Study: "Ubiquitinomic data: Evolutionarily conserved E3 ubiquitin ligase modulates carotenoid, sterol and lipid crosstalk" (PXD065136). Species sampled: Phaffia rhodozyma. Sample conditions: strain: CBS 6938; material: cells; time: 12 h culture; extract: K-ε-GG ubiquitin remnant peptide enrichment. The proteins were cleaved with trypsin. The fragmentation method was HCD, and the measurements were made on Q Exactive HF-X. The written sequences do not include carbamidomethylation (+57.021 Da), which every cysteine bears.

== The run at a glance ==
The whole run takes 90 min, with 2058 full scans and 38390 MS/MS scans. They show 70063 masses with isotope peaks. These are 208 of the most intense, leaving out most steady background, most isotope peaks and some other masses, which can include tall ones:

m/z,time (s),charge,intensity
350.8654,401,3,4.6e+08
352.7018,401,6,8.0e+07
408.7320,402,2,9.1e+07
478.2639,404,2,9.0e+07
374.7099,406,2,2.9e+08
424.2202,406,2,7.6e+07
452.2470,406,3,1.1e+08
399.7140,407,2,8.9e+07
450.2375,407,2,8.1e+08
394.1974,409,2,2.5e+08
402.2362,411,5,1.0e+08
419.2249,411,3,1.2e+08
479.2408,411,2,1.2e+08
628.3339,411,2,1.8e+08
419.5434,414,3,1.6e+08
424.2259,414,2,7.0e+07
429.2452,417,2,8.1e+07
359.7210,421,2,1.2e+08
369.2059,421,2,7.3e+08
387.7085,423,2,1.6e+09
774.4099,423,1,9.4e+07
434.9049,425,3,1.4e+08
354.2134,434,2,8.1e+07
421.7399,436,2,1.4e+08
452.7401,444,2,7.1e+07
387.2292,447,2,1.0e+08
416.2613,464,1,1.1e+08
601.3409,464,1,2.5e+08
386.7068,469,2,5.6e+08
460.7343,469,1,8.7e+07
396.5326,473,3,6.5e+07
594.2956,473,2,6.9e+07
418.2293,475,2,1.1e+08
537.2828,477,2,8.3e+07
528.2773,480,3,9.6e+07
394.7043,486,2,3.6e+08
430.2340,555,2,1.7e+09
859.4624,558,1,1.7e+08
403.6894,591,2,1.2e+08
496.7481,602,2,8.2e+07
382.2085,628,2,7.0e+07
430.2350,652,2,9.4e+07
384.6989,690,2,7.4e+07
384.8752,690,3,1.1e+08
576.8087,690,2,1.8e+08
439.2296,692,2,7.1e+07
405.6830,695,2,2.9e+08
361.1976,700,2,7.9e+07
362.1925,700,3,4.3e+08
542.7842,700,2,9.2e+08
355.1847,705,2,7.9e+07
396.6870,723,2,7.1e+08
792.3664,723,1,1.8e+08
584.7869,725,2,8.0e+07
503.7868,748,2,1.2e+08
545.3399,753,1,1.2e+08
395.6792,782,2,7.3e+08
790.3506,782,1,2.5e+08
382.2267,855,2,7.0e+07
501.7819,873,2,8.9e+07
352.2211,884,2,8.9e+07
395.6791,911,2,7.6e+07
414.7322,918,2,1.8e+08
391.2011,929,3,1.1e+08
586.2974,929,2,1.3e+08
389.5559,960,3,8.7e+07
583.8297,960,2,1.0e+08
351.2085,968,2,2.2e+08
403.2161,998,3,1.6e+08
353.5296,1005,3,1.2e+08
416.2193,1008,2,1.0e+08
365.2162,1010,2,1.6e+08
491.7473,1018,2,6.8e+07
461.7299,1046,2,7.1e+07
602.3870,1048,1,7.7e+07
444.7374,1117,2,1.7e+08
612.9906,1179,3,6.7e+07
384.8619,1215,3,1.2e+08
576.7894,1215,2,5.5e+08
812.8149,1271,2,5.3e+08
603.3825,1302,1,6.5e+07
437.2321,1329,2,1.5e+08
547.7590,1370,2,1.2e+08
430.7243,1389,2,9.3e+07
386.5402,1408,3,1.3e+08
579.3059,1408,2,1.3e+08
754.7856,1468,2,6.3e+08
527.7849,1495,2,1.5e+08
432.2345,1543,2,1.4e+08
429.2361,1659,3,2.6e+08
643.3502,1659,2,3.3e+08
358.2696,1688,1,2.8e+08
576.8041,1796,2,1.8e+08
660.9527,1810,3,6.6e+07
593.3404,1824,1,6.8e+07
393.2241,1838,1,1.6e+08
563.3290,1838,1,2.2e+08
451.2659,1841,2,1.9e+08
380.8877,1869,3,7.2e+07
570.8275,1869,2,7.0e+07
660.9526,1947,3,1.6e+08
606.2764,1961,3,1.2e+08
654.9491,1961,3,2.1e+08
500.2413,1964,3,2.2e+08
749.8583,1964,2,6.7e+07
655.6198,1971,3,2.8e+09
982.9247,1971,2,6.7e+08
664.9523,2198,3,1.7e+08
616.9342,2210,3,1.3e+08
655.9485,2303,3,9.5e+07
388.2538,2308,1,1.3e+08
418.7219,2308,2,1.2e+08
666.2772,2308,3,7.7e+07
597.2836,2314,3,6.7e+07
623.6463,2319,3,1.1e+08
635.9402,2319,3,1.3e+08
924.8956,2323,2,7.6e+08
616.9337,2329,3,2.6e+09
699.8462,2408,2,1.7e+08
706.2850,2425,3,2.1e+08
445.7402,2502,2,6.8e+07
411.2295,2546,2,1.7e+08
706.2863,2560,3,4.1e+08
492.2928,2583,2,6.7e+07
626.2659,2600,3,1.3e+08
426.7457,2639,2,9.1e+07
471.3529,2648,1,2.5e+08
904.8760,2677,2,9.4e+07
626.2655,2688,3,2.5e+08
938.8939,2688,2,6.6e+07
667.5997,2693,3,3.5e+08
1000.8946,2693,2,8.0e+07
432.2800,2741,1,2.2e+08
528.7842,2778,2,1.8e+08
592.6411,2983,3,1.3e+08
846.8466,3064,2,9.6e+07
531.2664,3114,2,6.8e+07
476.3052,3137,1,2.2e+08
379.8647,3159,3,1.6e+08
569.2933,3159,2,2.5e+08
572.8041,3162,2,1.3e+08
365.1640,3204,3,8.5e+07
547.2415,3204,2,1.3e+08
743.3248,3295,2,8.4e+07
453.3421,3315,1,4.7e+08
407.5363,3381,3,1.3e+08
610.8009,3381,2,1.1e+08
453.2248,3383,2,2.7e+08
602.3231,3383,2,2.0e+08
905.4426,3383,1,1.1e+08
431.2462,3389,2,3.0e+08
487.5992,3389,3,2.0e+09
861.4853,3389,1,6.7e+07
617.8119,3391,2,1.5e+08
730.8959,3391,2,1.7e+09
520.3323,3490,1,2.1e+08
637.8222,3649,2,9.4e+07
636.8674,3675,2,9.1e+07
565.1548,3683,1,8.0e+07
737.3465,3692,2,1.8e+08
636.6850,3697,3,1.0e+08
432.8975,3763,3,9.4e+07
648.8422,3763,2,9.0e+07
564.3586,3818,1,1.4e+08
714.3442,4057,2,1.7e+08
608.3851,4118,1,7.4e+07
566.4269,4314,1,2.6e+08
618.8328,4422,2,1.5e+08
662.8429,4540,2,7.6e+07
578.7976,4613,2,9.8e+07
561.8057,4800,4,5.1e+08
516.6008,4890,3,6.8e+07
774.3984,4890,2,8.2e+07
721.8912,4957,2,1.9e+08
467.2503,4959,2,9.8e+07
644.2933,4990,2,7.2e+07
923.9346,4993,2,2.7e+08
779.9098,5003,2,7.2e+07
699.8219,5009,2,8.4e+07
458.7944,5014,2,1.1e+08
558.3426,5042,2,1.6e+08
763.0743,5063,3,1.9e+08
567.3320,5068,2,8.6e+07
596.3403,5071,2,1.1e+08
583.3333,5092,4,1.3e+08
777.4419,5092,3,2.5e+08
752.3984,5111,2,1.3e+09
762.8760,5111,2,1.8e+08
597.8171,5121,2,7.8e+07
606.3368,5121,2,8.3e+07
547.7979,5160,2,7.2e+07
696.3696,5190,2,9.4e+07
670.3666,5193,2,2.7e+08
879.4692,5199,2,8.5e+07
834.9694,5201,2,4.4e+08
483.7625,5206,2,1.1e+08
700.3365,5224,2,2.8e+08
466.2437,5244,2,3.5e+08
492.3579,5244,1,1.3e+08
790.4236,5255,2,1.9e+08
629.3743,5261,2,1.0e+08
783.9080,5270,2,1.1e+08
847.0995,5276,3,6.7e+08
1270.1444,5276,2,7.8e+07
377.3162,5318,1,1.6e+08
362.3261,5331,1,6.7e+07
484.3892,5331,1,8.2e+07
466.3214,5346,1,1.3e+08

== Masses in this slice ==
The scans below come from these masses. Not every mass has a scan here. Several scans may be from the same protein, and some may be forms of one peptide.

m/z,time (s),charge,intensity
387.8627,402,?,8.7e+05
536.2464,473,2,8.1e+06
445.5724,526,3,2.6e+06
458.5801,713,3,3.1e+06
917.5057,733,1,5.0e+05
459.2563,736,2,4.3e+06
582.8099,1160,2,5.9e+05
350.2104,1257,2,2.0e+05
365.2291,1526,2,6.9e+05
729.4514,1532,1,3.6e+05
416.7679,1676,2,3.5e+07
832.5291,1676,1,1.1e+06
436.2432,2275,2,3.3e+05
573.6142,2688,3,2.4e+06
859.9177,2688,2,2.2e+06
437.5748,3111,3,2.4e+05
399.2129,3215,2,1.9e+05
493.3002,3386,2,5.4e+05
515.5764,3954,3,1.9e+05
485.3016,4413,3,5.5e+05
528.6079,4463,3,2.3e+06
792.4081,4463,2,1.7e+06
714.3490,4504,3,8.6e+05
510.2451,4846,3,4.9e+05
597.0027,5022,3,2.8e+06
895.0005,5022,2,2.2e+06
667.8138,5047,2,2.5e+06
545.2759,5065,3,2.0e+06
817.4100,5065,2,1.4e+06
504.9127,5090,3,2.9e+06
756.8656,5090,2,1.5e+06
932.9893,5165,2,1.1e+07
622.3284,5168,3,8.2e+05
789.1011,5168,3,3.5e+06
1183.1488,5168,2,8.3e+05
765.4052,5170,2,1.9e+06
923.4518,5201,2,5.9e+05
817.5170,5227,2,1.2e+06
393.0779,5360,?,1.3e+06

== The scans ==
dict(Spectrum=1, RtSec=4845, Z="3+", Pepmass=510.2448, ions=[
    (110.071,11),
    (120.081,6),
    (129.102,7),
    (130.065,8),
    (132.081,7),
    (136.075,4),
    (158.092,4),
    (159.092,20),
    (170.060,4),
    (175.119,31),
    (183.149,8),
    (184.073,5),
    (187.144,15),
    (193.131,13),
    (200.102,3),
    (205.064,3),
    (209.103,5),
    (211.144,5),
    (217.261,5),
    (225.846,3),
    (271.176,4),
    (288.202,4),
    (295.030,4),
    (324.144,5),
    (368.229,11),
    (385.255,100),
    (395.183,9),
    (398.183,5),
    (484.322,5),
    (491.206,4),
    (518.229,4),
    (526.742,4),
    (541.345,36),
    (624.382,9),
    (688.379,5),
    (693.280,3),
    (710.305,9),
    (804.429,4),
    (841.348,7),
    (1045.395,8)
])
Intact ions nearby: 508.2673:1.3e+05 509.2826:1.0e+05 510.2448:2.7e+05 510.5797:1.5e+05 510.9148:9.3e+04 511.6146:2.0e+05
Proposed sequence: WAHWEMM[Oxidation]GVPLR
How sure: 0.98
Also possible: none
Source protein: proline--tRNA ligase (A0A0F7SWX8, Phaffia rhodozyma)
Peak annotations: y3 = 385.255, y5 = 541.345, y1 = 175.119, immonium W = 159.092, y3++ = 193.131, y3-NH3 = 368.229, immonium H = 110.071, b3 = 395.183, y6-CH4SO = 624.382, b5 = 710.305, int PL-CO = 183.149, b8 = 1045.395, b6 = 841.348, int HW = 324.144, int PL = 211.144, int AH = 209.103, y6 = 688.379, y4 = 484.322, y2 = 288.202, y5++ = 271.176, y1-NH3 = 158.092, int M[Oxidation]G = 205.064

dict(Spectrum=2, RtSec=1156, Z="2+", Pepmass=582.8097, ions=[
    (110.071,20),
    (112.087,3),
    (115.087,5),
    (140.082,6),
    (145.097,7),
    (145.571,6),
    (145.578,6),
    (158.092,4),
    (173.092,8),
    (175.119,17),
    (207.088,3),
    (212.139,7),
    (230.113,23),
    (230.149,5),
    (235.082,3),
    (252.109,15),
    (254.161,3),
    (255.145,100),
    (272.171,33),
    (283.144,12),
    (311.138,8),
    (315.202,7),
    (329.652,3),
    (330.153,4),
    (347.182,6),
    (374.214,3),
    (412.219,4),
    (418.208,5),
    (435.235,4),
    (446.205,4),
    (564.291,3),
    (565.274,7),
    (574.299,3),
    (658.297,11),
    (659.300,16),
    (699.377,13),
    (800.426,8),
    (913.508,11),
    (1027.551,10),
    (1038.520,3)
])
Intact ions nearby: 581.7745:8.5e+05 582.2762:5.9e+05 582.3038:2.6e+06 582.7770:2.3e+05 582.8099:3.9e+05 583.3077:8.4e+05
Proposed sequence: HNLTPVEAQR
How sure: 0.99
Also possible: none
Source protein: Uncharacterized conserved protein (A0A0F7SM87, Phaffia rhodozyma)
Peak annotations: immonium H = 110.071, y1 = 175.119, b2 = 252.109, y6 = 699.377, y8 = 913.508, y9 = 1027.551, y7 = 800.426, b3-H2O = 347.182, y1-NH3 = 158.092, b2-NH3 = 235.082, prec-NH3++ = 574.299, immonium R-NH3 = 112.087, y3 = 374.214

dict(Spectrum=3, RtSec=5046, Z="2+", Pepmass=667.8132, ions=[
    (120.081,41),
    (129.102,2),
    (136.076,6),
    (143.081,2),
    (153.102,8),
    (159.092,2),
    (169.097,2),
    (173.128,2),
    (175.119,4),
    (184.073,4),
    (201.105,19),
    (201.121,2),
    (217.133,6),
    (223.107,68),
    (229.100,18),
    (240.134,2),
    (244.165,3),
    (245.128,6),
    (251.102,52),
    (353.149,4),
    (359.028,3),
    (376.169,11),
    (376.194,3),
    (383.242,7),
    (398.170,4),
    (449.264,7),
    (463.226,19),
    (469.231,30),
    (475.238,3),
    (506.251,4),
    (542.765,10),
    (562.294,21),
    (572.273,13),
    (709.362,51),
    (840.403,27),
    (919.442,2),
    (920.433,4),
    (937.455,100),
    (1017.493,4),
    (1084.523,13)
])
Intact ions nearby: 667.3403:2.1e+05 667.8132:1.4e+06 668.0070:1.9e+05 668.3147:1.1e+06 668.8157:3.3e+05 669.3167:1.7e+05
Proposed sequence: SYFPMFVSNSR
How sure: 0.99
Also possible: none
Source protein: proline--tRNA ligase (A0A0F7SWX8, Phaffia rhodozyma)
Peak annotations: y8 = 937.455, a2 = 223.107, b2 = 251.102, y6 = 709.362, immonium F = 120.081, y8++ = 469.231, y7 = 840.403, y5 = 562.294, y4 = 463.226, int PM-CO = 201.105, int PM = 229.100, y9 = 1084.523, int FPM = 376.169, y9++ = 542.765, int FP-CO = 217.133, immonium Y = 136.076, int FP = 245.128, y1 = 175.119, y8-NH3 = 920.433, b3 = 398.170, int PMFV = 475.238, y3 = 376.194, y8-H2O = 919.442

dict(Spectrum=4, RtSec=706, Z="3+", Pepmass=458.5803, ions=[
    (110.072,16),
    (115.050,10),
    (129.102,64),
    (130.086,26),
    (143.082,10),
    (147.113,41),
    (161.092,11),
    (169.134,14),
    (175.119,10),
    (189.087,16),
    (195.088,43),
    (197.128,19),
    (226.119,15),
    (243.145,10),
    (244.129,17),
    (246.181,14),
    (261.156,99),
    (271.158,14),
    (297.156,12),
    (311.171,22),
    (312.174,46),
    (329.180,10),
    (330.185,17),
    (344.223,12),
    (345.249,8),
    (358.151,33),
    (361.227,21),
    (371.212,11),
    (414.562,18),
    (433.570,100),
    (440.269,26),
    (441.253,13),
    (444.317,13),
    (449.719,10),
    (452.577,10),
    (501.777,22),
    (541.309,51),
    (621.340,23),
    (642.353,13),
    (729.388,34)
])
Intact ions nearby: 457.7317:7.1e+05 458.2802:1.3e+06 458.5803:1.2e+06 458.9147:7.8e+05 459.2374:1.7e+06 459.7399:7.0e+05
Proposed sequence: EK[GG]GEEDKVVVK
How sure: 0.80
Also possible: EKGEEDK[GG]VVVK (0.20)
Source protein: Uncharacterized conserved protein (A0A0F7SM87, Phaffia rhodozyma)
Peak annotations for the leading candidate: y1-H2O = 129.102, y1 = 147.113, y1-NH3 = 130.086, y9++ = 501.777, y2 = 246.181, y4 = 444.317, y6++ = 344.223, prec-H2O+++ = 452.577, y3 = 345.249

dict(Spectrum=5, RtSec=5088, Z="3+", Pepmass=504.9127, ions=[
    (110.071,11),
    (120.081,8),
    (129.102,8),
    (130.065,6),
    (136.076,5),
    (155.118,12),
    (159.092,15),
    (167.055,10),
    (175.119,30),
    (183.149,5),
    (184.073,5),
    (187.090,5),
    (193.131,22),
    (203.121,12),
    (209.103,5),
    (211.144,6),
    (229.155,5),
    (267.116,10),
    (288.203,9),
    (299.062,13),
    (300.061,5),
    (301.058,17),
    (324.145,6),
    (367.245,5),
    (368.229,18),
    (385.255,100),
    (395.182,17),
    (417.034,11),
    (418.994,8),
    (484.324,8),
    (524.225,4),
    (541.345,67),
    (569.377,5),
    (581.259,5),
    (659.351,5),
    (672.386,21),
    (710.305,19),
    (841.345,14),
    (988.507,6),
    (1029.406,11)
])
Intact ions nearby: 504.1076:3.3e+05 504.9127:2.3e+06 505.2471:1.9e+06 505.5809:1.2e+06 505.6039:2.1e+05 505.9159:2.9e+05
Compared with scan 1, the neutral mass is about 16.00 Da lighter. The peaks in common include that scan's b5, b6, y1, y2, y3, y3++, y4 and y5. Moved by the same mass: that scan's b8 to 1029.406, y6 to 672.386.
Proposed sequence: WAHWEMMGVPLR
How sure: 0.99
Also possible: none
Source protein: proline--tRNA ligase (A0A0F7SWX8, Phaffia rhodozyma)
Peak annotations: y3 = 385.255, y5 = 541.345, y1 = 175.119, y3++ = 193.131, y6 = 672.386, b5 = 710.305, y3-NH3 = 368.229, b3 = 395.182, immonium W = 159.092, b6 = 841.345, b8 = 1029.406, immonium H = 110.071, y2 = 288.203, y4 = 484.324, int PL = 211.144, int HW = 324.145, int PL-CO = 183.149, int AH = 209.103, y3-H2O = 367.245, b4 = 581.259, int AHWE = 524.225

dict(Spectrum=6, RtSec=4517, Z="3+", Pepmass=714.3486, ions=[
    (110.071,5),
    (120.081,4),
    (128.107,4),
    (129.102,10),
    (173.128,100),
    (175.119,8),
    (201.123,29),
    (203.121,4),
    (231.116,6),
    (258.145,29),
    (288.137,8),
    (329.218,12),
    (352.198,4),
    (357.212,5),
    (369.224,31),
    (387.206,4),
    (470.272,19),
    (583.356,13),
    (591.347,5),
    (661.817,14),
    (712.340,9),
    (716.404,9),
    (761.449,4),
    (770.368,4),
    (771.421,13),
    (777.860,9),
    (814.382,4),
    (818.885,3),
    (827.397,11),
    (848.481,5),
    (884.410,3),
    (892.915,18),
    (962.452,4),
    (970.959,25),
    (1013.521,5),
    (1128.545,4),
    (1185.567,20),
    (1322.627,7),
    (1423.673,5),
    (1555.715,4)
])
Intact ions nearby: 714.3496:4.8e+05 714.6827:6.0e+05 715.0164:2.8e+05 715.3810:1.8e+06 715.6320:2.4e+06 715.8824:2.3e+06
Proposed sequence: SIGVMVMTHGDNQGMITPPR
How sure: 0.99
Also possible: none
Source protein: proline--tRNA ligase (A0A0F7SWX8, Phaffia rhodozyma)
Peak annotations: a2 = 173.128, y3 = 369.224, b3 = 258.145, b2 = 201.123, y18++ = 970.959, y11 = 1185.567, y4 = 470.272, y16++ = 892.915, y12++ = 661.817, y7 = 771.421, y5 = 583.356, a4 = 329.218, y15++ = 827.397, y13++ = 712.340, y14++ = 777.860, y1 = 175.119, int GVM = 288.137, y12 = 1322.627, int VM = 231.116, b4 = 357.212, y13 = 1423.673, immonium H = 110.071, y9 = 1013.521, y18-NH3++ = 962.452, int VM-CO = 203.121, int GVMV = 387.206, y3-NH3 = 352.198, y10 = 1128.545, y15-NH3++ = 818.885, y16-NH3++ = 884.410

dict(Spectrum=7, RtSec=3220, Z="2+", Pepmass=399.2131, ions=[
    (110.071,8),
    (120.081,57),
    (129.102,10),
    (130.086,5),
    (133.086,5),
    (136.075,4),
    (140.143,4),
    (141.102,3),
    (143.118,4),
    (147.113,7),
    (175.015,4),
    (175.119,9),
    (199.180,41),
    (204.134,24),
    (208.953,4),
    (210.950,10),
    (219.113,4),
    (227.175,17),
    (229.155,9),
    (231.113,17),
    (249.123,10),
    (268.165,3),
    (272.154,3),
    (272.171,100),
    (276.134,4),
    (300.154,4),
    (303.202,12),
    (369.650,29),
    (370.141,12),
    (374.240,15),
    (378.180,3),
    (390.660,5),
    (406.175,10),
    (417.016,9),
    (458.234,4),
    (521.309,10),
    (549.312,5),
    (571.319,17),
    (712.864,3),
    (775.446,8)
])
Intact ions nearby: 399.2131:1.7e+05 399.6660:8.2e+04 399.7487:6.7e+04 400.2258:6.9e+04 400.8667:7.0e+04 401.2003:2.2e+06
Proposed sequence: EFFAVGK
How sure: 0.95
Also possible: none
Source protein: proline--tRNA ligase (A0A0F7SWX8, Phaffia rhodozyma)
Peak annotations: immonium F = 120.081, y2 = 204.134, y4 = 374.240, y3 = 303.202, y1-H2O = 129.102, a2 = 249.123, b3-H2O = 406.175, y5 = 521.309, y1 = 147.113, y1-NH3 = 130.086

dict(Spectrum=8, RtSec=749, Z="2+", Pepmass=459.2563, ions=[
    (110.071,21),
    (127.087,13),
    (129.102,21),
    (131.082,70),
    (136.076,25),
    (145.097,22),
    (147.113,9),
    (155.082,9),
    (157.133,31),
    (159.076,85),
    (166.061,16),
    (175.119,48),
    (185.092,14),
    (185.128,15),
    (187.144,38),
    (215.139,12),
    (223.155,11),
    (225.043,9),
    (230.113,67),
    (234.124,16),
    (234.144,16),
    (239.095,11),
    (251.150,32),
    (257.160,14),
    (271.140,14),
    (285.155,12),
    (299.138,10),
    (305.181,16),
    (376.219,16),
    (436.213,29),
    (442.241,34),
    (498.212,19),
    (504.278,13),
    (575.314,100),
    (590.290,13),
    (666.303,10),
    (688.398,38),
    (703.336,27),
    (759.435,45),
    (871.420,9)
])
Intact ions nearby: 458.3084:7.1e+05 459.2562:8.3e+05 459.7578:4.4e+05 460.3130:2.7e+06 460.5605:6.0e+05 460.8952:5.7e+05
Proposed sequence: SAAIAQAASK
How sure: 0.99
Also possible: none
Source protein: proline--tRNA ligase (A0A0F7SWX8, Phaffia rhodozyma)
Peak annotations: y6 = 575.314, b2 = 159.076, a2 = 131.082, b3 = 230.113, y8 = 759.435, y7 = 688.398, int AI-CO = 157.133, y1-H2O = 129.102, y4 = 376.219, y2 = 234.144, y3 = 305.181, int AI = 185.128, int AQA = 271.140, y5 = 504.278, y1 = 147.113

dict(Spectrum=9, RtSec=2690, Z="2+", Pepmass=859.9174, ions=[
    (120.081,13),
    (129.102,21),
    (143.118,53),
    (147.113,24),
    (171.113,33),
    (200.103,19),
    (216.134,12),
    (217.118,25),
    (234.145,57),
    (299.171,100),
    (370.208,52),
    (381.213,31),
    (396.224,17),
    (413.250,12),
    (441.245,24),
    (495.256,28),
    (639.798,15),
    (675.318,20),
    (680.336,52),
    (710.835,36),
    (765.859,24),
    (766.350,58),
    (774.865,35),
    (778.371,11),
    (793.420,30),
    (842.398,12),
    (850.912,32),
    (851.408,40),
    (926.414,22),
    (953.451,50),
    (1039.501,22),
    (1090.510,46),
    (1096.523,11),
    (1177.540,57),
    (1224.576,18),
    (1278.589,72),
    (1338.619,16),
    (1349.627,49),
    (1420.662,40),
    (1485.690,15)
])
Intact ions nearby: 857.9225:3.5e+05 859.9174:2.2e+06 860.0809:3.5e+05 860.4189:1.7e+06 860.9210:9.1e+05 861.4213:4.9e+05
Proposed sequence: GIQAATSHCLGQNFSK
How sure: 0.99
Also possible: none
Source protein: proline--tRNA ligase (A0A0F7SWX8, Phaffia rhodozyma)
Peak annotations: b3 = 299.171, y11 = 1278.589, y14-NH3++ = 766.350, y2 = 234.145, y10 = 1177.540, a2 = 143.118, b4 = 370.208, y6 = 680.336, y8 = 953.451, y12 = 1349.627, y9 = 1090.510, prec-NH3++ = 851.408, y13 = 1420.662, y13++ = 710.835, y14++ = 774.865, b2 = 171.113, prec-H2O++ = 850.912, y3 = 381.213, y7 = 793.420, y4 = 495.256, y2-NH3 = 217.118, y1 = 147.113, y14-H2O++ = 765.859, b5 = 441.245, b9 = 926.414, b10 = 1039.501, y1-H2O = 129.102, y12++ = 675.318, int QA = 200.103, b12 = 1224.576, b13 = 1338.619, b14 = 1485.690, y11++ = 639.798, immonium F = 120.081, a5 = 413.250, y2-H2O = 216.134, b11 = 1096.523

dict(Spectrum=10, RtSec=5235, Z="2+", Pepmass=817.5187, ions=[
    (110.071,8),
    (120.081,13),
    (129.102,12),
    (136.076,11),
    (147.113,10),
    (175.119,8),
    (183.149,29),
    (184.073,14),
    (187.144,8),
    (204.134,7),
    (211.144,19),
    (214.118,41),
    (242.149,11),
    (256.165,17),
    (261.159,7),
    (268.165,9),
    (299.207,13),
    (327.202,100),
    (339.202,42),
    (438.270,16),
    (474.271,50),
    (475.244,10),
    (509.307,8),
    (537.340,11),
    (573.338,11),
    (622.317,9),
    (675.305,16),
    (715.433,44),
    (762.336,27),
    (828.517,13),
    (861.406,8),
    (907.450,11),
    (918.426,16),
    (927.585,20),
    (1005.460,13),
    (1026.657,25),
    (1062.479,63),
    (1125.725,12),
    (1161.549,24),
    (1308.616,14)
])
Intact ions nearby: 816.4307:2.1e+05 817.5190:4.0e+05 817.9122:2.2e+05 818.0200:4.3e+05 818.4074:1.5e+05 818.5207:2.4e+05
Proposed sequence: VAPIQVVVIPVGLTTK
How sure: 0.90
Also possible: none
Source protein: proline--tRNA ligase (A0A0F7SWX8, Phaffia rhodozyma)
Peak annotations: y7 = 715.433, y10 = 1026.657, y9 = 927.585, y8 = 828.517, y11 = 1125.725, y1-H2O = 129.102, y1 = 147.113, b3 = 268.165, b5 = 509.307

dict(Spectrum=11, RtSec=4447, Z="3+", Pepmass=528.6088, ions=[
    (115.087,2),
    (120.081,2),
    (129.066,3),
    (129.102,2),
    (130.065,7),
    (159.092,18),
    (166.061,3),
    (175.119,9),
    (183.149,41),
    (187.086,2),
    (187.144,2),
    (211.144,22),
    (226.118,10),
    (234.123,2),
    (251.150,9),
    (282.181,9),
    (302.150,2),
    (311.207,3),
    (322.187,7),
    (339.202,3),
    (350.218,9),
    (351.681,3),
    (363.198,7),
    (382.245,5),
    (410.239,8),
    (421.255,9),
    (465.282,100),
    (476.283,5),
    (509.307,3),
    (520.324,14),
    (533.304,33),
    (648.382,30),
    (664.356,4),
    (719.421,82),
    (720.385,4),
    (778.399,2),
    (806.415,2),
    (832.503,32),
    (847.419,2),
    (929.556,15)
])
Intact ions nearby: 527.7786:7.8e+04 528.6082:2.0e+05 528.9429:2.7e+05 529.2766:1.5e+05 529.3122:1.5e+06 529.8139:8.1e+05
Proposed sequence: IHVWQNSWGLSTR
How sure: 0.99
Also possible: none
Source protein: proline--tRNA ligase (A0A0F7SWX8, Phaffia rhodozyma)
Peak annotations: y5 = 533.304, immonium W = 159.092, y1 = 175.119, b2 = 251.150, b3 = 350.218, y3 = 363.198, y4 = 476.283, b5 = 664.356, y6-NH3++ = 351.681, b6 = 778.399, b7-H2O = 847.419, y7 = 806.415
Probable second peptide in the scan: GAPLAQVVFR (2+), giving b2 = 129.066, b3 = 226.118, y2 = 322.187, b4 = 339.202, b5 = 410.239, y3 = 421.255, y4 = 520.324, y5 = 648.382, y6 = 719.421, y7 = 832.503, y8 = 929.556

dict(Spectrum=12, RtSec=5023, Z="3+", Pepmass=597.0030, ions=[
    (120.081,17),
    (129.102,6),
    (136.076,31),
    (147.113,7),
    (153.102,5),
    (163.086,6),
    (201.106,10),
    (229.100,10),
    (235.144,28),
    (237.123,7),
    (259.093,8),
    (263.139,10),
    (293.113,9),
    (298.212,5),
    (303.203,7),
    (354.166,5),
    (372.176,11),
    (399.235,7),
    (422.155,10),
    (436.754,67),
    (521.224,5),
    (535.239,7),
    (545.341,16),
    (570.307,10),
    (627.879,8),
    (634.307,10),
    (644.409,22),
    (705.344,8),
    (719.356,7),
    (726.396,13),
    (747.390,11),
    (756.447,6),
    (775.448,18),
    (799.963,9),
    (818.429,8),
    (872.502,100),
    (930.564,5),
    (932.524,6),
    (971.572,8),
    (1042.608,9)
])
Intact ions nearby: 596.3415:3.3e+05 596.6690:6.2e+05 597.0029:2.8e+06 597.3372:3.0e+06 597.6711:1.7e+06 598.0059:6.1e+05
Proposed sequence: VYEELLAVPMVK[GG]GVK
How sure: 0.99
Also possible: none
Source protein: proline--tRNA ligase (A0A0F7SWX8, Phaffia rhodozyma)
Peak annotations: y7 = 872.502, y7++ = 436.754, immonium Y = 136.076, a2 = 235.144, y5 = 644.409, y6 = 775.448, y4 = 545.341, int PMVK[GG]GV = 726.396, b6 = 747.390, int EEL = 372.176, b5 = 634.307, int PM = 229.100, int PM-CO = 201.106, b2 = 263.139, int PMVK[GG] = 570.307, int YEE = 422.155, y9 = 1042.608, int YE = 293.113, int EE = 259.093, y8 = 971.572, b7 = 818.429, int VK[GG]G = 399.235, y1 = 147.113, int YEEL = 535.239, y3 = 303.203, y1-H2O = 129.102, b4 = 521.224, int EEL-H2O = 354.166, int LLA = 298.212

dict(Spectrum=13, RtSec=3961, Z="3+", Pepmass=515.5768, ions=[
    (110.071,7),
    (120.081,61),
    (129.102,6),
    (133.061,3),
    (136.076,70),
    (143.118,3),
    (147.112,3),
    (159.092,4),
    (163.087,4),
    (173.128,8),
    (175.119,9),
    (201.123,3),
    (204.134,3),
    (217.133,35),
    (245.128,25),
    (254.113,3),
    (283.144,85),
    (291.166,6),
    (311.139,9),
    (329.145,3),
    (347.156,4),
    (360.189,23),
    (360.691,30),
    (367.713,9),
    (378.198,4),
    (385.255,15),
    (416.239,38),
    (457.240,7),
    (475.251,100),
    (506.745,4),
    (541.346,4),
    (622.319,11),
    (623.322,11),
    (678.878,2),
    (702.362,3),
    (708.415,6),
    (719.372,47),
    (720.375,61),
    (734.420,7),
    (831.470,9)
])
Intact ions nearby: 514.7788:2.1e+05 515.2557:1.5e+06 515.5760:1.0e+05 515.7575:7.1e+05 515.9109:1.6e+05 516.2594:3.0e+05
Compared with scan 1, this peptide measures about 16.00 Da heavier. Shared peaks include that scan's y1, y3 and y5.
Proposed sequence: WAHWEM[Oxidation]M[Oxidation]GVPLR
How sure: 0.90
Also possible: none
Source protein: proline--tRNA ligase (A0A0F7SWX8, Phaffia rhodozyma)
Peak annotations: y3 = 385.255, y1 = 175.119, immonium H = 110.071, immonium W = 159.092, y5 = 541.346
Probable second peptide in the scan: FYPFPSSGK (2+), giving y1 = 147.112, y2 = 204.134, y3 = 291.166, b2 = 311.139, y4 = 378.198, y5 = 475.251, y6 = 622.319, y7 = 719.372

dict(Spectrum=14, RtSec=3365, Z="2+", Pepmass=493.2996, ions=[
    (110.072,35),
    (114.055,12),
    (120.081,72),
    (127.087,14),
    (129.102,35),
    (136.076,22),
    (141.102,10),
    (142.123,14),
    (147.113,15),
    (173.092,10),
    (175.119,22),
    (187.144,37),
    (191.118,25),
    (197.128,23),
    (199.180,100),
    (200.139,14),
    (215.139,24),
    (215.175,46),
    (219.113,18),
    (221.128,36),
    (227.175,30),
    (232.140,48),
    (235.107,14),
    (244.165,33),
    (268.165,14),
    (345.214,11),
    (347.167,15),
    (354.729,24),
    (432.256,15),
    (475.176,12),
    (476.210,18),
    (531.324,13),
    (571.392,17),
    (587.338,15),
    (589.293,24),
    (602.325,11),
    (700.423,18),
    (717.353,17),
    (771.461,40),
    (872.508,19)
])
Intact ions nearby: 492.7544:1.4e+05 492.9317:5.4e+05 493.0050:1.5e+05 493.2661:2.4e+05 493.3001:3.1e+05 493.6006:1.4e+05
Proposed sequence: LTALEITPK
How sure: 0.99
Also possible: none
Source protein: proline--tRNA ligase (A0A0F7SWX8, Phaffia rhodozyma)
Peak annotations: y7 = 771.461, a2 = 187.144, y1-H2O = 129.102, y2 = 244.165, b2 = 215.139, b2-H2O = 197.128, y8 = 872.508, y6 = 700.423, y5 = 587.338, y1 = 147.113, b3-H2O = 268.165, y3 = 345.214

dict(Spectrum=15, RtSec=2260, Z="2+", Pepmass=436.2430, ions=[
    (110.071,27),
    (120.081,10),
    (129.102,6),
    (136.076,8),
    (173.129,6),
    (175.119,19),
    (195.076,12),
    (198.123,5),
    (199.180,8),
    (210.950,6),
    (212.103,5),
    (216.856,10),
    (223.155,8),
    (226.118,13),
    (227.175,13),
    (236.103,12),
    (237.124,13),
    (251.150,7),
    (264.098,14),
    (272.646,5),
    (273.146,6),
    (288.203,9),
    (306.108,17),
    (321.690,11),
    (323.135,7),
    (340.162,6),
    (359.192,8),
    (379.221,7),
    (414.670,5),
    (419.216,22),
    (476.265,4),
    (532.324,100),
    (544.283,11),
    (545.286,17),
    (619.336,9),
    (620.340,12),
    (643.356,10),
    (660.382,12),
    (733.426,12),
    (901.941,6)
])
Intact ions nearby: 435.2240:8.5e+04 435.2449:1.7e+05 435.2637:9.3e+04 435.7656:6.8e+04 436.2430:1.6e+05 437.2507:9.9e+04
Proposed sequence: NPQPFLR
How sure: 0.99
Also possible: none
Source protein: proline--tRNA ligase (A0A0F7SWX8, Phaffia rhodozyma)
Peak annotations: y4 = 532.324, y1 = 175.119, y5 = 660.382, b2-NH3 = 195.076, immonium F = 120.081, y5-NH3 = 643.356, y2 = 288.203, y6++ = 379.221, b3-NH3 = 323.135, b3 = 340.162, b2 = 212.103

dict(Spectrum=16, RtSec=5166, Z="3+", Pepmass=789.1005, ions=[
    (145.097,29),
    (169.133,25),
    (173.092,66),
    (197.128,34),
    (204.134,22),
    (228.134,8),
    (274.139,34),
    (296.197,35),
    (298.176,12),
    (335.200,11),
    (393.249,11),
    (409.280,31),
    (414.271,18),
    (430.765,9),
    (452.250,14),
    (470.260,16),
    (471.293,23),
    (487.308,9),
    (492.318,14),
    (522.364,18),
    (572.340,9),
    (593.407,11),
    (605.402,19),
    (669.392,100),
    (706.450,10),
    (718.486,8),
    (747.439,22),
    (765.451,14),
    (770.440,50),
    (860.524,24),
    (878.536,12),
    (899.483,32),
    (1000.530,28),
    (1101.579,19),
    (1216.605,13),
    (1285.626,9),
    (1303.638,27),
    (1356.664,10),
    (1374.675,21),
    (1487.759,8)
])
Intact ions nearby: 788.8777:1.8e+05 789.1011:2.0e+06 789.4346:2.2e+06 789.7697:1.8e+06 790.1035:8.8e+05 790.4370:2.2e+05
Proposed sequence: TATPVPVVIIASDTTETPTGPLGK
How sure: 0.99
Also possible: none
Source protein: proline--tRNA ligase (A0A0F7SWX8, Phaffia rhodozyma)
Peak annotations: y7 = 669.392, b2 = 173.092, y8 = 770.440, int VPV = 296.197, int PV = 197.128, b3 = 274.139, y9 = 899.483, int PVVI = 409.280, a2 = 145.097, y10 = 1000.530, y13 = 1303.638, int PV-CO = 169.133, b9-H2O = 860.524, y5 = 471.293, y2 = 204.134, b8-H2O = 747.439, y14 = 1374.675, y11 = 1101.579, int PVPVVI = 605.402, y4 = 414.271, int PVVII = 522.364, b5 = 470.260, b5-H2O = 452.250, b8 = 765.451, int PVPVV = 492.318, y12 = 1216.605, b9 = 878.536, int TPV = 298.176, y7++ = 335.200, int PVPV = 393.249, y14-H2O = 1356.664, y13-H2O = 1285.626, y6 = 572.340, y15 = 1487.759

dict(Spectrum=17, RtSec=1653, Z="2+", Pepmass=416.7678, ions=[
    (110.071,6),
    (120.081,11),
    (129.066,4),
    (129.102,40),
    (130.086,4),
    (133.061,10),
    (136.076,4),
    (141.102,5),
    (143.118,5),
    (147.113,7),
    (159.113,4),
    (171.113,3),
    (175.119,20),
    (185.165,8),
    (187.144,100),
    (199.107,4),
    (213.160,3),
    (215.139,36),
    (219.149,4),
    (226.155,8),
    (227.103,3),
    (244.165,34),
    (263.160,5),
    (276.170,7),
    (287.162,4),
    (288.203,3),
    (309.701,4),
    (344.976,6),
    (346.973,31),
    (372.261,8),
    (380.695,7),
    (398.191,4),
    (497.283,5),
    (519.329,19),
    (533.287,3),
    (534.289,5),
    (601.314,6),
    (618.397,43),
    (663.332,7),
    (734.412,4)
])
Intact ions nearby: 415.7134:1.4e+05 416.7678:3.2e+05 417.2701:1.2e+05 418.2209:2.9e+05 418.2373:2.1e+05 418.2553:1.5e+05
Proposed sequence: TLVFKPK
How sure: 0.99
Also possible: none
Source protein: proline--tRNA ligase (A0A0F7SWX8, Phaffia rhodozyma)
Peak annotations: a2 = 187.144, y5 = 618.397, y1-H2O = 129.102, b2 = 215.139, y2 = 244.165, y4 = 519.329, immonium F = 120.081, y3 = 372.261, int LV-CO = 185.165, y2-H2O = 226.155, y1 = 147.113, int FK = 276.170, y1-NH3 = 130.086, y5++ = 309.701, int LV = 213.160

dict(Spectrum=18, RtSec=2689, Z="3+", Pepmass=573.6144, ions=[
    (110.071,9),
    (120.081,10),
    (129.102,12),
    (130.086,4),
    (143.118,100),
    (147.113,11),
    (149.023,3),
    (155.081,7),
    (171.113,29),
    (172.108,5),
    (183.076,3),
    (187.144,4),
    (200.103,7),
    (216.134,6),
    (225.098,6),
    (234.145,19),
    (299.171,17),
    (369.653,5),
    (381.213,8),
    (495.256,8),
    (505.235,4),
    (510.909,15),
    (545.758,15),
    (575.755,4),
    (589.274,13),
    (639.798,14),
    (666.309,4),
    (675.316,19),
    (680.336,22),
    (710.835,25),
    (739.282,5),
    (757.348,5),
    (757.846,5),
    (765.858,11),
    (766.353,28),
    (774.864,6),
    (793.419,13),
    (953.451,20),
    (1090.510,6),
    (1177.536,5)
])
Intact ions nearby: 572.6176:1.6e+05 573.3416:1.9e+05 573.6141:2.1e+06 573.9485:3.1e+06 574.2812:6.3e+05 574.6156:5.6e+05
The same neutral mass as scan 9, in a different charge state and at about the same time. Recurring here: that scan's y7, y8, y9, y10, y11++, y12++, y13++ and y14++.
Proposed sequence: GIQAATSHCLGQNFSK
How sure: 0.99
Also possible: none
Source protein: proline--tRNA ligase (A0A0F7SWX8, Phaffia rhodozyma)
Peak annotations: a2 = 143.118, b2 = 171.113, y14-NH3++ = 766.353, y13++ = 710.835, y6 = 680.336, y8 = 953.451, y2 = 234.145, y12++ = 675.316, b3 = 299.171, y9++ = 545.758, y11++ = 639.798, y7 = 793.419, y10++ = 589.274, y1-H2O = 129.102, y14-H2O++ = 765.858, y1 = 147.113, immonium F = 120.081, immonium H = 110.071, y3 = 381.213, y4 = 495.256, int QA = 200.103, int SH = 225.098, y9 = 1090.510, y2-H2O = 216.134, y14++ = 774.864, int QA-CO = 172.108, y10 = 1177.536, y1-NH3 = 130.086, y12-H2O++ = 666.309

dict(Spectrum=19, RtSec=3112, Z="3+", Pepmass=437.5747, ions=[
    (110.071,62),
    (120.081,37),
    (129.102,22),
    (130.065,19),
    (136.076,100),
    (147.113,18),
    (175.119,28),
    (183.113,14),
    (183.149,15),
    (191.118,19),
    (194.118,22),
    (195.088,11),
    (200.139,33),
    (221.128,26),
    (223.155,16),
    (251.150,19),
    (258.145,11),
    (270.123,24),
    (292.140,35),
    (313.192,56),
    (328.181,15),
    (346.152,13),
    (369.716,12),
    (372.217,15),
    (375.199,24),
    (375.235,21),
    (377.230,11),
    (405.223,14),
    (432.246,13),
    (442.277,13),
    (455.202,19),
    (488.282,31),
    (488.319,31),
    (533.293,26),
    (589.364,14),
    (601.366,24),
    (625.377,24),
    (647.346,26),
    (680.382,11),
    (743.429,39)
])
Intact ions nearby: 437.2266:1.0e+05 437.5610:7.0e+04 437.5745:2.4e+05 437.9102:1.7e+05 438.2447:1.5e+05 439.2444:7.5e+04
Proposed sequence: YPGHIPLTGVEK
How sure: 0.90
Also possible: none
Source protein: 4-hydroxy-3-methoxy-5-polyprenylbenzoate decarboxylase (COQ4, A0A0F7SP97, Phaffia rhodozyma)
Peak annotations: immonium Y = 136.076, immonium H = 110.071, y7 = 743.429, int PGH = 292.140, y9-H2O++ = 488.282, y5 = 533.293, y1-H2O = 129.102, b4 = 455.202, y1 = 147.113, y7++ = 372.217, int PGHI = 405.223, y4 = 432.246, y2-H2O = 258.145

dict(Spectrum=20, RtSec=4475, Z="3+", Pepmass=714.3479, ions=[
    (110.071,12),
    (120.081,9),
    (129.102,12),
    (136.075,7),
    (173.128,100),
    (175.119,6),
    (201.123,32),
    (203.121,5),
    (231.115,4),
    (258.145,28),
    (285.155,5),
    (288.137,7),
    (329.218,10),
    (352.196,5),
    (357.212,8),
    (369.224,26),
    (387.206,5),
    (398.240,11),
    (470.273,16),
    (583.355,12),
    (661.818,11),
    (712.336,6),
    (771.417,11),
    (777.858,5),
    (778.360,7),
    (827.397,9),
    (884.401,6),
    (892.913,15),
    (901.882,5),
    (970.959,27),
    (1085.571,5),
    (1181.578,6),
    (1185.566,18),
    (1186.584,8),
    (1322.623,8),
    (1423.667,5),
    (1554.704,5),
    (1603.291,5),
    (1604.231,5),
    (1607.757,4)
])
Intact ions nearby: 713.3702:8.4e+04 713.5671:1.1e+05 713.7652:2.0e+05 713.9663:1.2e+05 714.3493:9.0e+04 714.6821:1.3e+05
The same precursor as scan 6. The peaks in common include scan 6's y12, y12++, y13, y13++, y14++, y15++, y16++ and y18++.
Proposed sequence: SIGVMVMTHGDNQGMITPPR
How sure: 0.99
Also possible: none
Source protein: proline--tRNA ligase (A0A0F7SWX8, Phaffia rhodozyma)
Peak annotations: a2 = 173.128, b2 = 201.123, b3 = 258.145, y18++ = 970.959, y3 = 369.224, y11 = 1185.566, y4 = 470.273, y16++ = 892.913, y5 = 583.355, immonium H = 110.071, y12++ = 661.818, y7 = 771.417, a4 = 329.218, y15++ = 827.397, y12 = 1322.623, b4 = 357.212, y14++ iso1 = 778.360, int GVM = 288.137, y1 = 175.119, y13++ = 712.336, y16-NH3++ = 884.401, int VM-CO = 203.121, int GVMV = 387.206, y13 = 1423.667, y3-NH3 = 352.196, y14 = 1554.704, y14++ = 777.858, int VM = 231.115

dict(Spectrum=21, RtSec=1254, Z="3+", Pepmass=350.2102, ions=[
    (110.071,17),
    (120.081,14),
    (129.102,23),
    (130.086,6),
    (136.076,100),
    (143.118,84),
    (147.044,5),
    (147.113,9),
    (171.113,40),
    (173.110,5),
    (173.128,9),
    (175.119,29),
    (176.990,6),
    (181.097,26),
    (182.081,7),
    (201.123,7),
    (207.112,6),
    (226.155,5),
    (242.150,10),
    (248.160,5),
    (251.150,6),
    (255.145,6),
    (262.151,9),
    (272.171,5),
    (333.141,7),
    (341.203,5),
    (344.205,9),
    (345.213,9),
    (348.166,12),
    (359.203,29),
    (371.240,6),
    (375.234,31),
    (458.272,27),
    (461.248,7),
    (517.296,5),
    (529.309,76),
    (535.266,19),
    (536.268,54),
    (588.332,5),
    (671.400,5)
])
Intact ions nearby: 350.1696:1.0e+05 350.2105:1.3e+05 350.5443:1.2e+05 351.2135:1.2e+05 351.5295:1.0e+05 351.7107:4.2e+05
Proposed sequence: EVHIPKPTK
How sure: 0.30
Also possible: none
Source protein: Uncharacterized conserved protein (A0A0F7SM87, Phaffia rhodozyma), if the peptide is right
Peak annotations: y1-H2O = 129.102, immonium H = 110.071, b3-H2O = 348.166, y3 = 345.213, y1 = 147.113, prec-H2O+++ = 344.205, b4-H2O = 461.248, a2 = 201.123, y1-NH3 = 130.086, y3++ = 173.110, y2 = 248.160

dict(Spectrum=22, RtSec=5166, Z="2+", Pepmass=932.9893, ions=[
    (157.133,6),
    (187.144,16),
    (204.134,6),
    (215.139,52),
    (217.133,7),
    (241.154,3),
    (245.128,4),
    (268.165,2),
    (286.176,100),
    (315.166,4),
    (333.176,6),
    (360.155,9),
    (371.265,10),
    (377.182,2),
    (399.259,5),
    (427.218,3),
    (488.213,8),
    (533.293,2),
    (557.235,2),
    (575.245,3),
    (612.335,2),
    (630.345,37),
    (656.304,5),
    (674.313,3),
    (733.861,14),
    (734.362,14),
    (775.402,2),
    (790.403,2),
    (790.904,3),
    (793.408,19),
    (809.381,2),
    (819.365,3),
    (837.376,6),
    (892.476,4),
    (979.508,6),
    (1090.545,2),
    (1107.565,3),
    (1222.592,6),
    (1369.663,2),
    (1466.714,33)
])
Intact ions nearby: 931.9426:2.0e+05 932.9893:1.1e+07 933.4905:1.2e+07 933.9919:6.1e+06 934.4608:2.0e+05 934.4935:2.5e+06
Proposed sequence: TLAIPFDQSVYPSIEGK
How sure: 0.99
Also possible: none
Source protein: proline--tRNA ligase (A0A0F7SWX8, Phaffia rhodozyma)
Peak annotations: b3 = 286.176, b2 = 215.139, y6 = 630.345, y13 = 1466.714, y7 = 793.408, a2 = 187.144, y13++ iso1 = 734.362, y13++ = 733.861, a4 = 371.265, int PFD = 360.155, int PFDQ = 488.213, int PF-CO = 217.133, y9 = 979.508, y3 = 333.176, y2 = 204.134, y11 = 1222.592, b4 = 399.259, y8 = 892.476, int PF = 245.128, y3-H2O = 315.166, int PFDQSV = 674.313, y10 = 1107.565, int PSIE = 427.218, int PFDQS = 575.245, y14++ iso1 = 790.904, y14++ = 790.403, y6-H2O = 612.335, y12 = 1369.663, y10-NH3 = 1090.545, b3-H2O = 268.165, y7-H2O = 775.402, y5 = 533.293

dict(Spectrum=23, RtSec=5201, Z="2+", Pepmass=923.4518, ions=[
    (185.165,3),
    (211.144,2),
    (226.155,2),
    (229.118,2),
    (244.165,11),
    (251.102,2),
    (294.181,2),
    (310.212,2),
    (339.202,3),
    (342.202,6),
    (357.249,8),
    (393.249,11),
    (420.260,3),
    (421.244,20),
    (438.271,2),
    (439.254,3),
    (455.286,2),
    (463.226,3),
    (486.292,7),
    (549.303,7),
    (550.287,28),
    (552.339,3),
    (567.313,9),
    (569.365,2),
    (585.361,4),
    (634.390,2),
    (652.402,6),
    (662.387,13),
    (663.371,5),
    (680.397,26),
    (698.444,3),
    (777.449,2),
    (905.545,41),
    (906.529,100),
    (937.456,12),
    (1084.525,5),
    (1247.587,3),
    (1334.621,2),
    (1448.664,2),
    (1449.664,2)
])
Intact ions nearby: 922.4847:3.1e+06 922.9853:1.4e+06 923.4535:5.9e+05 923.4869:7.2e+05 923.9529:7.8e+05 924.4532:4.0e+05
Relative to scan 3, this peptide measures about 511.28 Da heavier. Recurring here: scan 3's y4, y8 and y9.
Proposed sequence: LGVQNSYFPMFVSNSR
How sure: 0.90
Also possible: none
Source protein: proline--tRNA ligase (A0A0F7SWX8, Phaffia rhodozyma)
Peak annotations: y8 = 937.456, y9 = 1084.525, y10 = 1247.587, y4 = 463.226, y12 iso1 = 1449.664, y11 = 1334.621, y12 = 1448.664

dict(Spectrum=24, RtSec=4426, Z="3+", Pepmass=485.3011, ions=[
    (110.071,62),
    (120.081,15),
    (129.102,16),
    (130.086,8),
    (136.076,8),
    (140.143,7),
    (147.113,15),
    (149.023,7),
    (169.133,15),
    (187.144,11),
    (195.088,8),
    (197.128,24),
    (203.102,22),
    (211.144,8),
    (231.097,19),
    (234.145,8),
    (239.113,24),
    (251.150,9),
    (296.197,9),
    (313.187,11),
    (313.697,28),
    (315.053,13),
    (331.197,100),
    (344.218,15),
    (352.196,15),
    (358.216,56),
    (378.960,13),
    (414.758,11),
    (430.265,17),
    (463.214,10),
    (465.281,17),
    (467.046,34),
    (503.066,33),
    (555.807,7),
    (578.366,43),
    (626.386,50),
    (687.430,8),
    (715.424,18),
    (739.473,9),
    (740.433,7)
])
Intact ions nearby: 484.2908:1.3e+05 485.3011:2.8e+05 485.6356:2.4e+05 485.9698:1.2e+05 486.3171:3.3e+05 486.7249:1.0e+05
Proposed sequence: THLLLHLPVVPSK
How sure: 0.99
Also possible: none
Source protein: Ferredoxin (A0A0F7SI14, Phaffia rhodozyma)
Peak annotations: y3 = 331.197, immonium H = 110.071, b6++ = 358.216, y6 = 626.386, b5 = 578.366, y6++ = 313.697, b2 = 239.113, int PV = 197.128, b6 = 715.424, b4 = 465.281, y4 = 430.265, y1-H2O = 129.102, y1 = 147.113, b3 = 352.196, int PV-CO = 169.133, y3-H2O = 313.187, b7++ = 414.758, int PVV = 296.197, int HL = 251.150, y7 = 739.473, y1-NH3 = 130.086, a6 = 687.430, int LP = 211.144, y2 = 234.145

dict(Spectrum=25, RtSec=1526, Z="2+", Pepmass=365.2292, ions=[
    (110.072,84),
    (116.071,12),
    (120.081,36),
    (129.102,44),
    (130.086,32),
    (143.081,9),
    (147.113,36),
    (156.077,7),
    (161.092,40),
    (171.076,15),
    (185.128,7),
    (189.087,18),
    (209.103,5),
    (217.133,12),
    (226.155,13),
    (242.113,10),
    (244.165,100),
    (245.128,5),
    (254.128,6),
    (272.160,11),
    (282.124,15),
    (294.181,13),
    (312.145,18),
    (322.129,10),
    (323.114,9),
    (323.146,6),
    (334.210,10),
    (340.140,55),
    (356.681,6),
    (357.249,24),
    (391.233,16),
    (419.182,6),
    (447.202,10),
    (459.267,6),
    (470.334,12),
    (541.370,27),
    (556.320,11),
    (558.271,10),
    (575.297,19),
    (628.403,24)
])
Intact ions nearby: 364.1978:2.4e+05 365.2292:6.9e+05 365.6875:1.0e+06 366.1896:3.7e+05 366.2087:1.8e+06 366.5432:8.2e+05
Proposed sequence: TSAILPK
How sure: 0.99
Also possible: none
Source protein: proline--tRNA ligase (A0A0F7SWX8, Phaffia rhodozyma)
Peak annotations: y2 = 244.165, y1-H2O = 129.102, a2 = 161.092, y1 = 147.113, y1-NH3 = 130.086, y5 = 541.370, y6 = 628.403, y3 = 357.249, b2 = 189.087, b2-H2O = 171.076, y2-H2O = 226.155, y4 = 470.334, int SAI = 272.160, b3-H2O = 242.113, int AI = 185.128

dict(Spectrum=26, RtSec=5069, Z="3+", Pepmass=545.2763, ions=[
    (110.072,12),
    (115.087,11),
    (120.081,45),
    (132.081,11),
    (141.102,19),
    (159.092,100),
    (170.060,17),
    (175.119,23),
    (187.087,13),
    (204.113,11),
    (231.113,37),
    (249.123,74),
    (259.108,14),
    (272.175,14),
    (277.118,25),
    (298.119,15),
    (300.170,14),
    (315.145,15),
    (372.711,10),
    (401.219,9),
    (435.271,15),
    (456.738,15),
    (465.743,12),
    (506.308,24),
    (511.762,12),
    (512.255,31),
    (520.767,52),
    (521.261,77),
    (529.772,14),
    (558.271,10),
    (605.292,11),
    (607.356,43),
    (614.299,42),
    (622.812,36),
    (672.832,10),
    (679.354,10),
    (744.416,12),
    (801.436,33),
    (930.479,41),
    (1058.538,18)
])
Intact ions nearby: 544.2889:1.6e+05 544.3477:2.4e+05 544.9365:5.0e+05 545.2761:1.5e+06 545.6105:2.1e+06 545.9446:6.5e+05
Proposed sequence: EFLWQEGHTAFLR
How sure: 0.99
Also possible: none
Source protein: proline--tRNA ligase (A0A0F7SWX8, Phaffia rhodozyma)
Peak annotations: immonium W = 159.092, y9-NH3++ = 521.261, a2 = 249.123, y9-H2O++ = 520.767, immonium F = 120.081, y5 = 607.356, y10-NH3++ = 614.299, y8 = 930.479, y10++ = 622.812, y7 = 801.436, b2 = 277.118, y4 = 506.308, y1 = 175.119, y9 = 1058.538, y3 = 435.271, int WQ = 315.145, y8-H2O++ = 456.738, int LW = 300.170, y9++ = 529.772, int LW-CO = 272.175, b2-H2O = 259.108, y8++ = 465.743, immonium H = 110.072, y6 = 744.416, y11++ = 679.354, y6++ = 372.711, b4-H2O = 558.271, y7++ = 401.219

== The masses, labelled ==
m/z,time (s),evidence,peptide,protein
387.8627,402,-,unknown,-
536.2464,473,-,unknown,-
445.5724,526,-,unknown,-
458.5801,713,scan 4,EK[GG]GEEDKVVVK (site uncertain),Uncharacterized conserved protein (A0A0F7SM87)
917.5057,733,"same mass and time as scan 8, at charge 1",SAAIAQAASK,proline--tRNA ligase (A0A0F7SWX8)
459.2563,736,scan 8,SAAIAQAASK,proline--tRNA ligase (A0A0F7SWX8)
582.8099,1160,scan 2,HNLTPVEAQR,Uncharacterized conserved protein (A0A0F7SM87)
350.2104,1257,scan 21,EVHIPKPTK (only a guess),"Uncharacterized conserved protein (A0A0F7SM87), if the peptide is right"
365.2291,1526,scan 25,TSAILPK,proline--tRNA ligase (A0A0F7SWX8)
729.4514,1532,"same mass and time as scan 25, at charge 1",TSAILPK,proline--tRNA ligase (A0A0F7SWX8)
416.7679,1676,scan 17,TLVFKPK,proline--tRNA ligase (A0A0F7SWX8)
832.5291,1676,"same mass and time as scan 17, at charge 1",TLVFKPK,proline--tRNA ligase (A0A0F7SWX8)
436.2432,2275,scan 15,NPQPFLR,proline--tRNA ligase (A0A0F7SWX8)
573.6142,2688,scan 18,GIQAATSHCLGQNFSK,proline--tRNA ligase (A0A0F7SWX8)
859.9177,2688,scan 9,GIQAATSHCLGQNFSK,proline--tRNA ligase (A0A0F7SWX8)
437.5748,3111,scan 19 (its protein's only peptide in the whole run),YPGHIPLTGVEK,COQ4 (rests on one peptide)
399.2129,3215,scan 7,EFFAVGK,proline--tRNA ligase (A0A0F7SWX8)
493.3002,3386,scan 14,LTALEITPK,proline--tRNA ligase (A0A0F7SWX8)
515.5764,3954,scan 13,WAHWEM[Oxidation]M[Oxidation]GVPLR,proline--tRNA ligase (A0A0F7SWX8)
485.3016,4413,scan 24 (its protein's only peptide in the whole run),THLLLHLPVVPSK,Ferredoxin (A0A0F7SI14) (rests on one peptide)
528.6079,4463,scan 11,IHVWQNSWGLSTR,proline--tRNA ligase (A0A0F7SWX8)
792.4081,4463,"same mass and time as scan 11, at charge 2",IHVWQNSWGLSTR,proline--tRNA ligase (A0A0F7SWX8)
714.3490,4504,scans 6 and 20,SIGVMVMTHGDNQGMITPPR,proline--tRNA ligase (A0A0F7SWX8)
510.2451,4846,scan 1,WAHWEMM[Oxidation]GVPLR,proline--tRNA ligase (A0A0F7SWX8)
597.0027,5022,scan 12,VYEELLAVPMVK[GG]GVK,proline--tRNA ligase (A0A0F7SWX8)
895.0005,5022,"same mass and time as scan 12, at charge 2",VYEELLAVPMVK[GG]GVK,proline--tRNA ligase (A0A0F7SWX8)
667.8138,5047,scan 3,SYFPMFVSNSR,proline--tRNA ligase (A0A0F7SWX8)
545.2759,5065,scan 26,EFLWQEGHTAFLR,proline--tRNA ligase (A0A0F7SWX8)
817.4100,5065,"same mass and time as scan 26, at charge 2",EFLWQEGHTAFLR,proline--tRNA ligase (A0A0F7SWX8)
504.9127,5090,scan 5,WAHWEMMGVPLR,proline--tRNA ligase (A0A0F7SWX8)
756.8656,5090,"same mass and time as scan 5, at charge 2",WAHWEMMGVPLR,proline--tRNA ligase (A0A0F7SWX8)
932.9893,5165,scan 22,TLAIPFDQSVYPSIEGK,proline--tRNA ligase (A0A0F7SWX8)
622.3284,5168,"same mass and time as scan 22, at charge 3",TLAIPFDQSVYPSIEGK,proline--tRNA ligase (A0A0F7SWX8)
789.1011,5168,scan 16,TATPVPVVIIASDTTETPTGPLGK,proline--tRNA ligase (A0A0F7SWX8)
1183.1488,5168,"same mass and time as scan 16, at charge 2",TATPVPVVIIASDTTETPTGPLGK,proline--tRNA ligase (A0A0F7SWX8)
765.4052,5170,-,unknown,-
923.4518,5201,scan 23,LGVQNSYFPMFVSNSR,proline--tRNA ligase (A0A0F7SWX8)
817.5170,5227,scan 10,VAPIQVVVIPVGLTTK,proline--tRNA ligase (A0A0F7SWX8)
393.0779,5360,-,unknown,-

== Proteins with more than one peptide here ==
- Scans 1, 3, 5, 6, 7, 8, 9, 10, 11, 12, 13, 14, 15, 16, 17, 18, 20, 22, 23, 25 and 26: 17 peptides of proline--tRNA ligase (A0A0F7SWX8, Phaffia rhodozyma). These scans cover residues 9-17, 49-55, 59-82, 99-105, 114-120, 271-286, 357-363, 366-378, 396-410, 435-450, 466-514, 555-566, 661-670 and 684-700 of its 719 residues.
- Scans 2 and 4: 2 peptides of Uncharacterized conserved protein (A0A0F7SM87, Phaffia rhodozyma). These scans cover residues 24-33 and 217-227 of its 242 residues. Scan 21 may belong here too.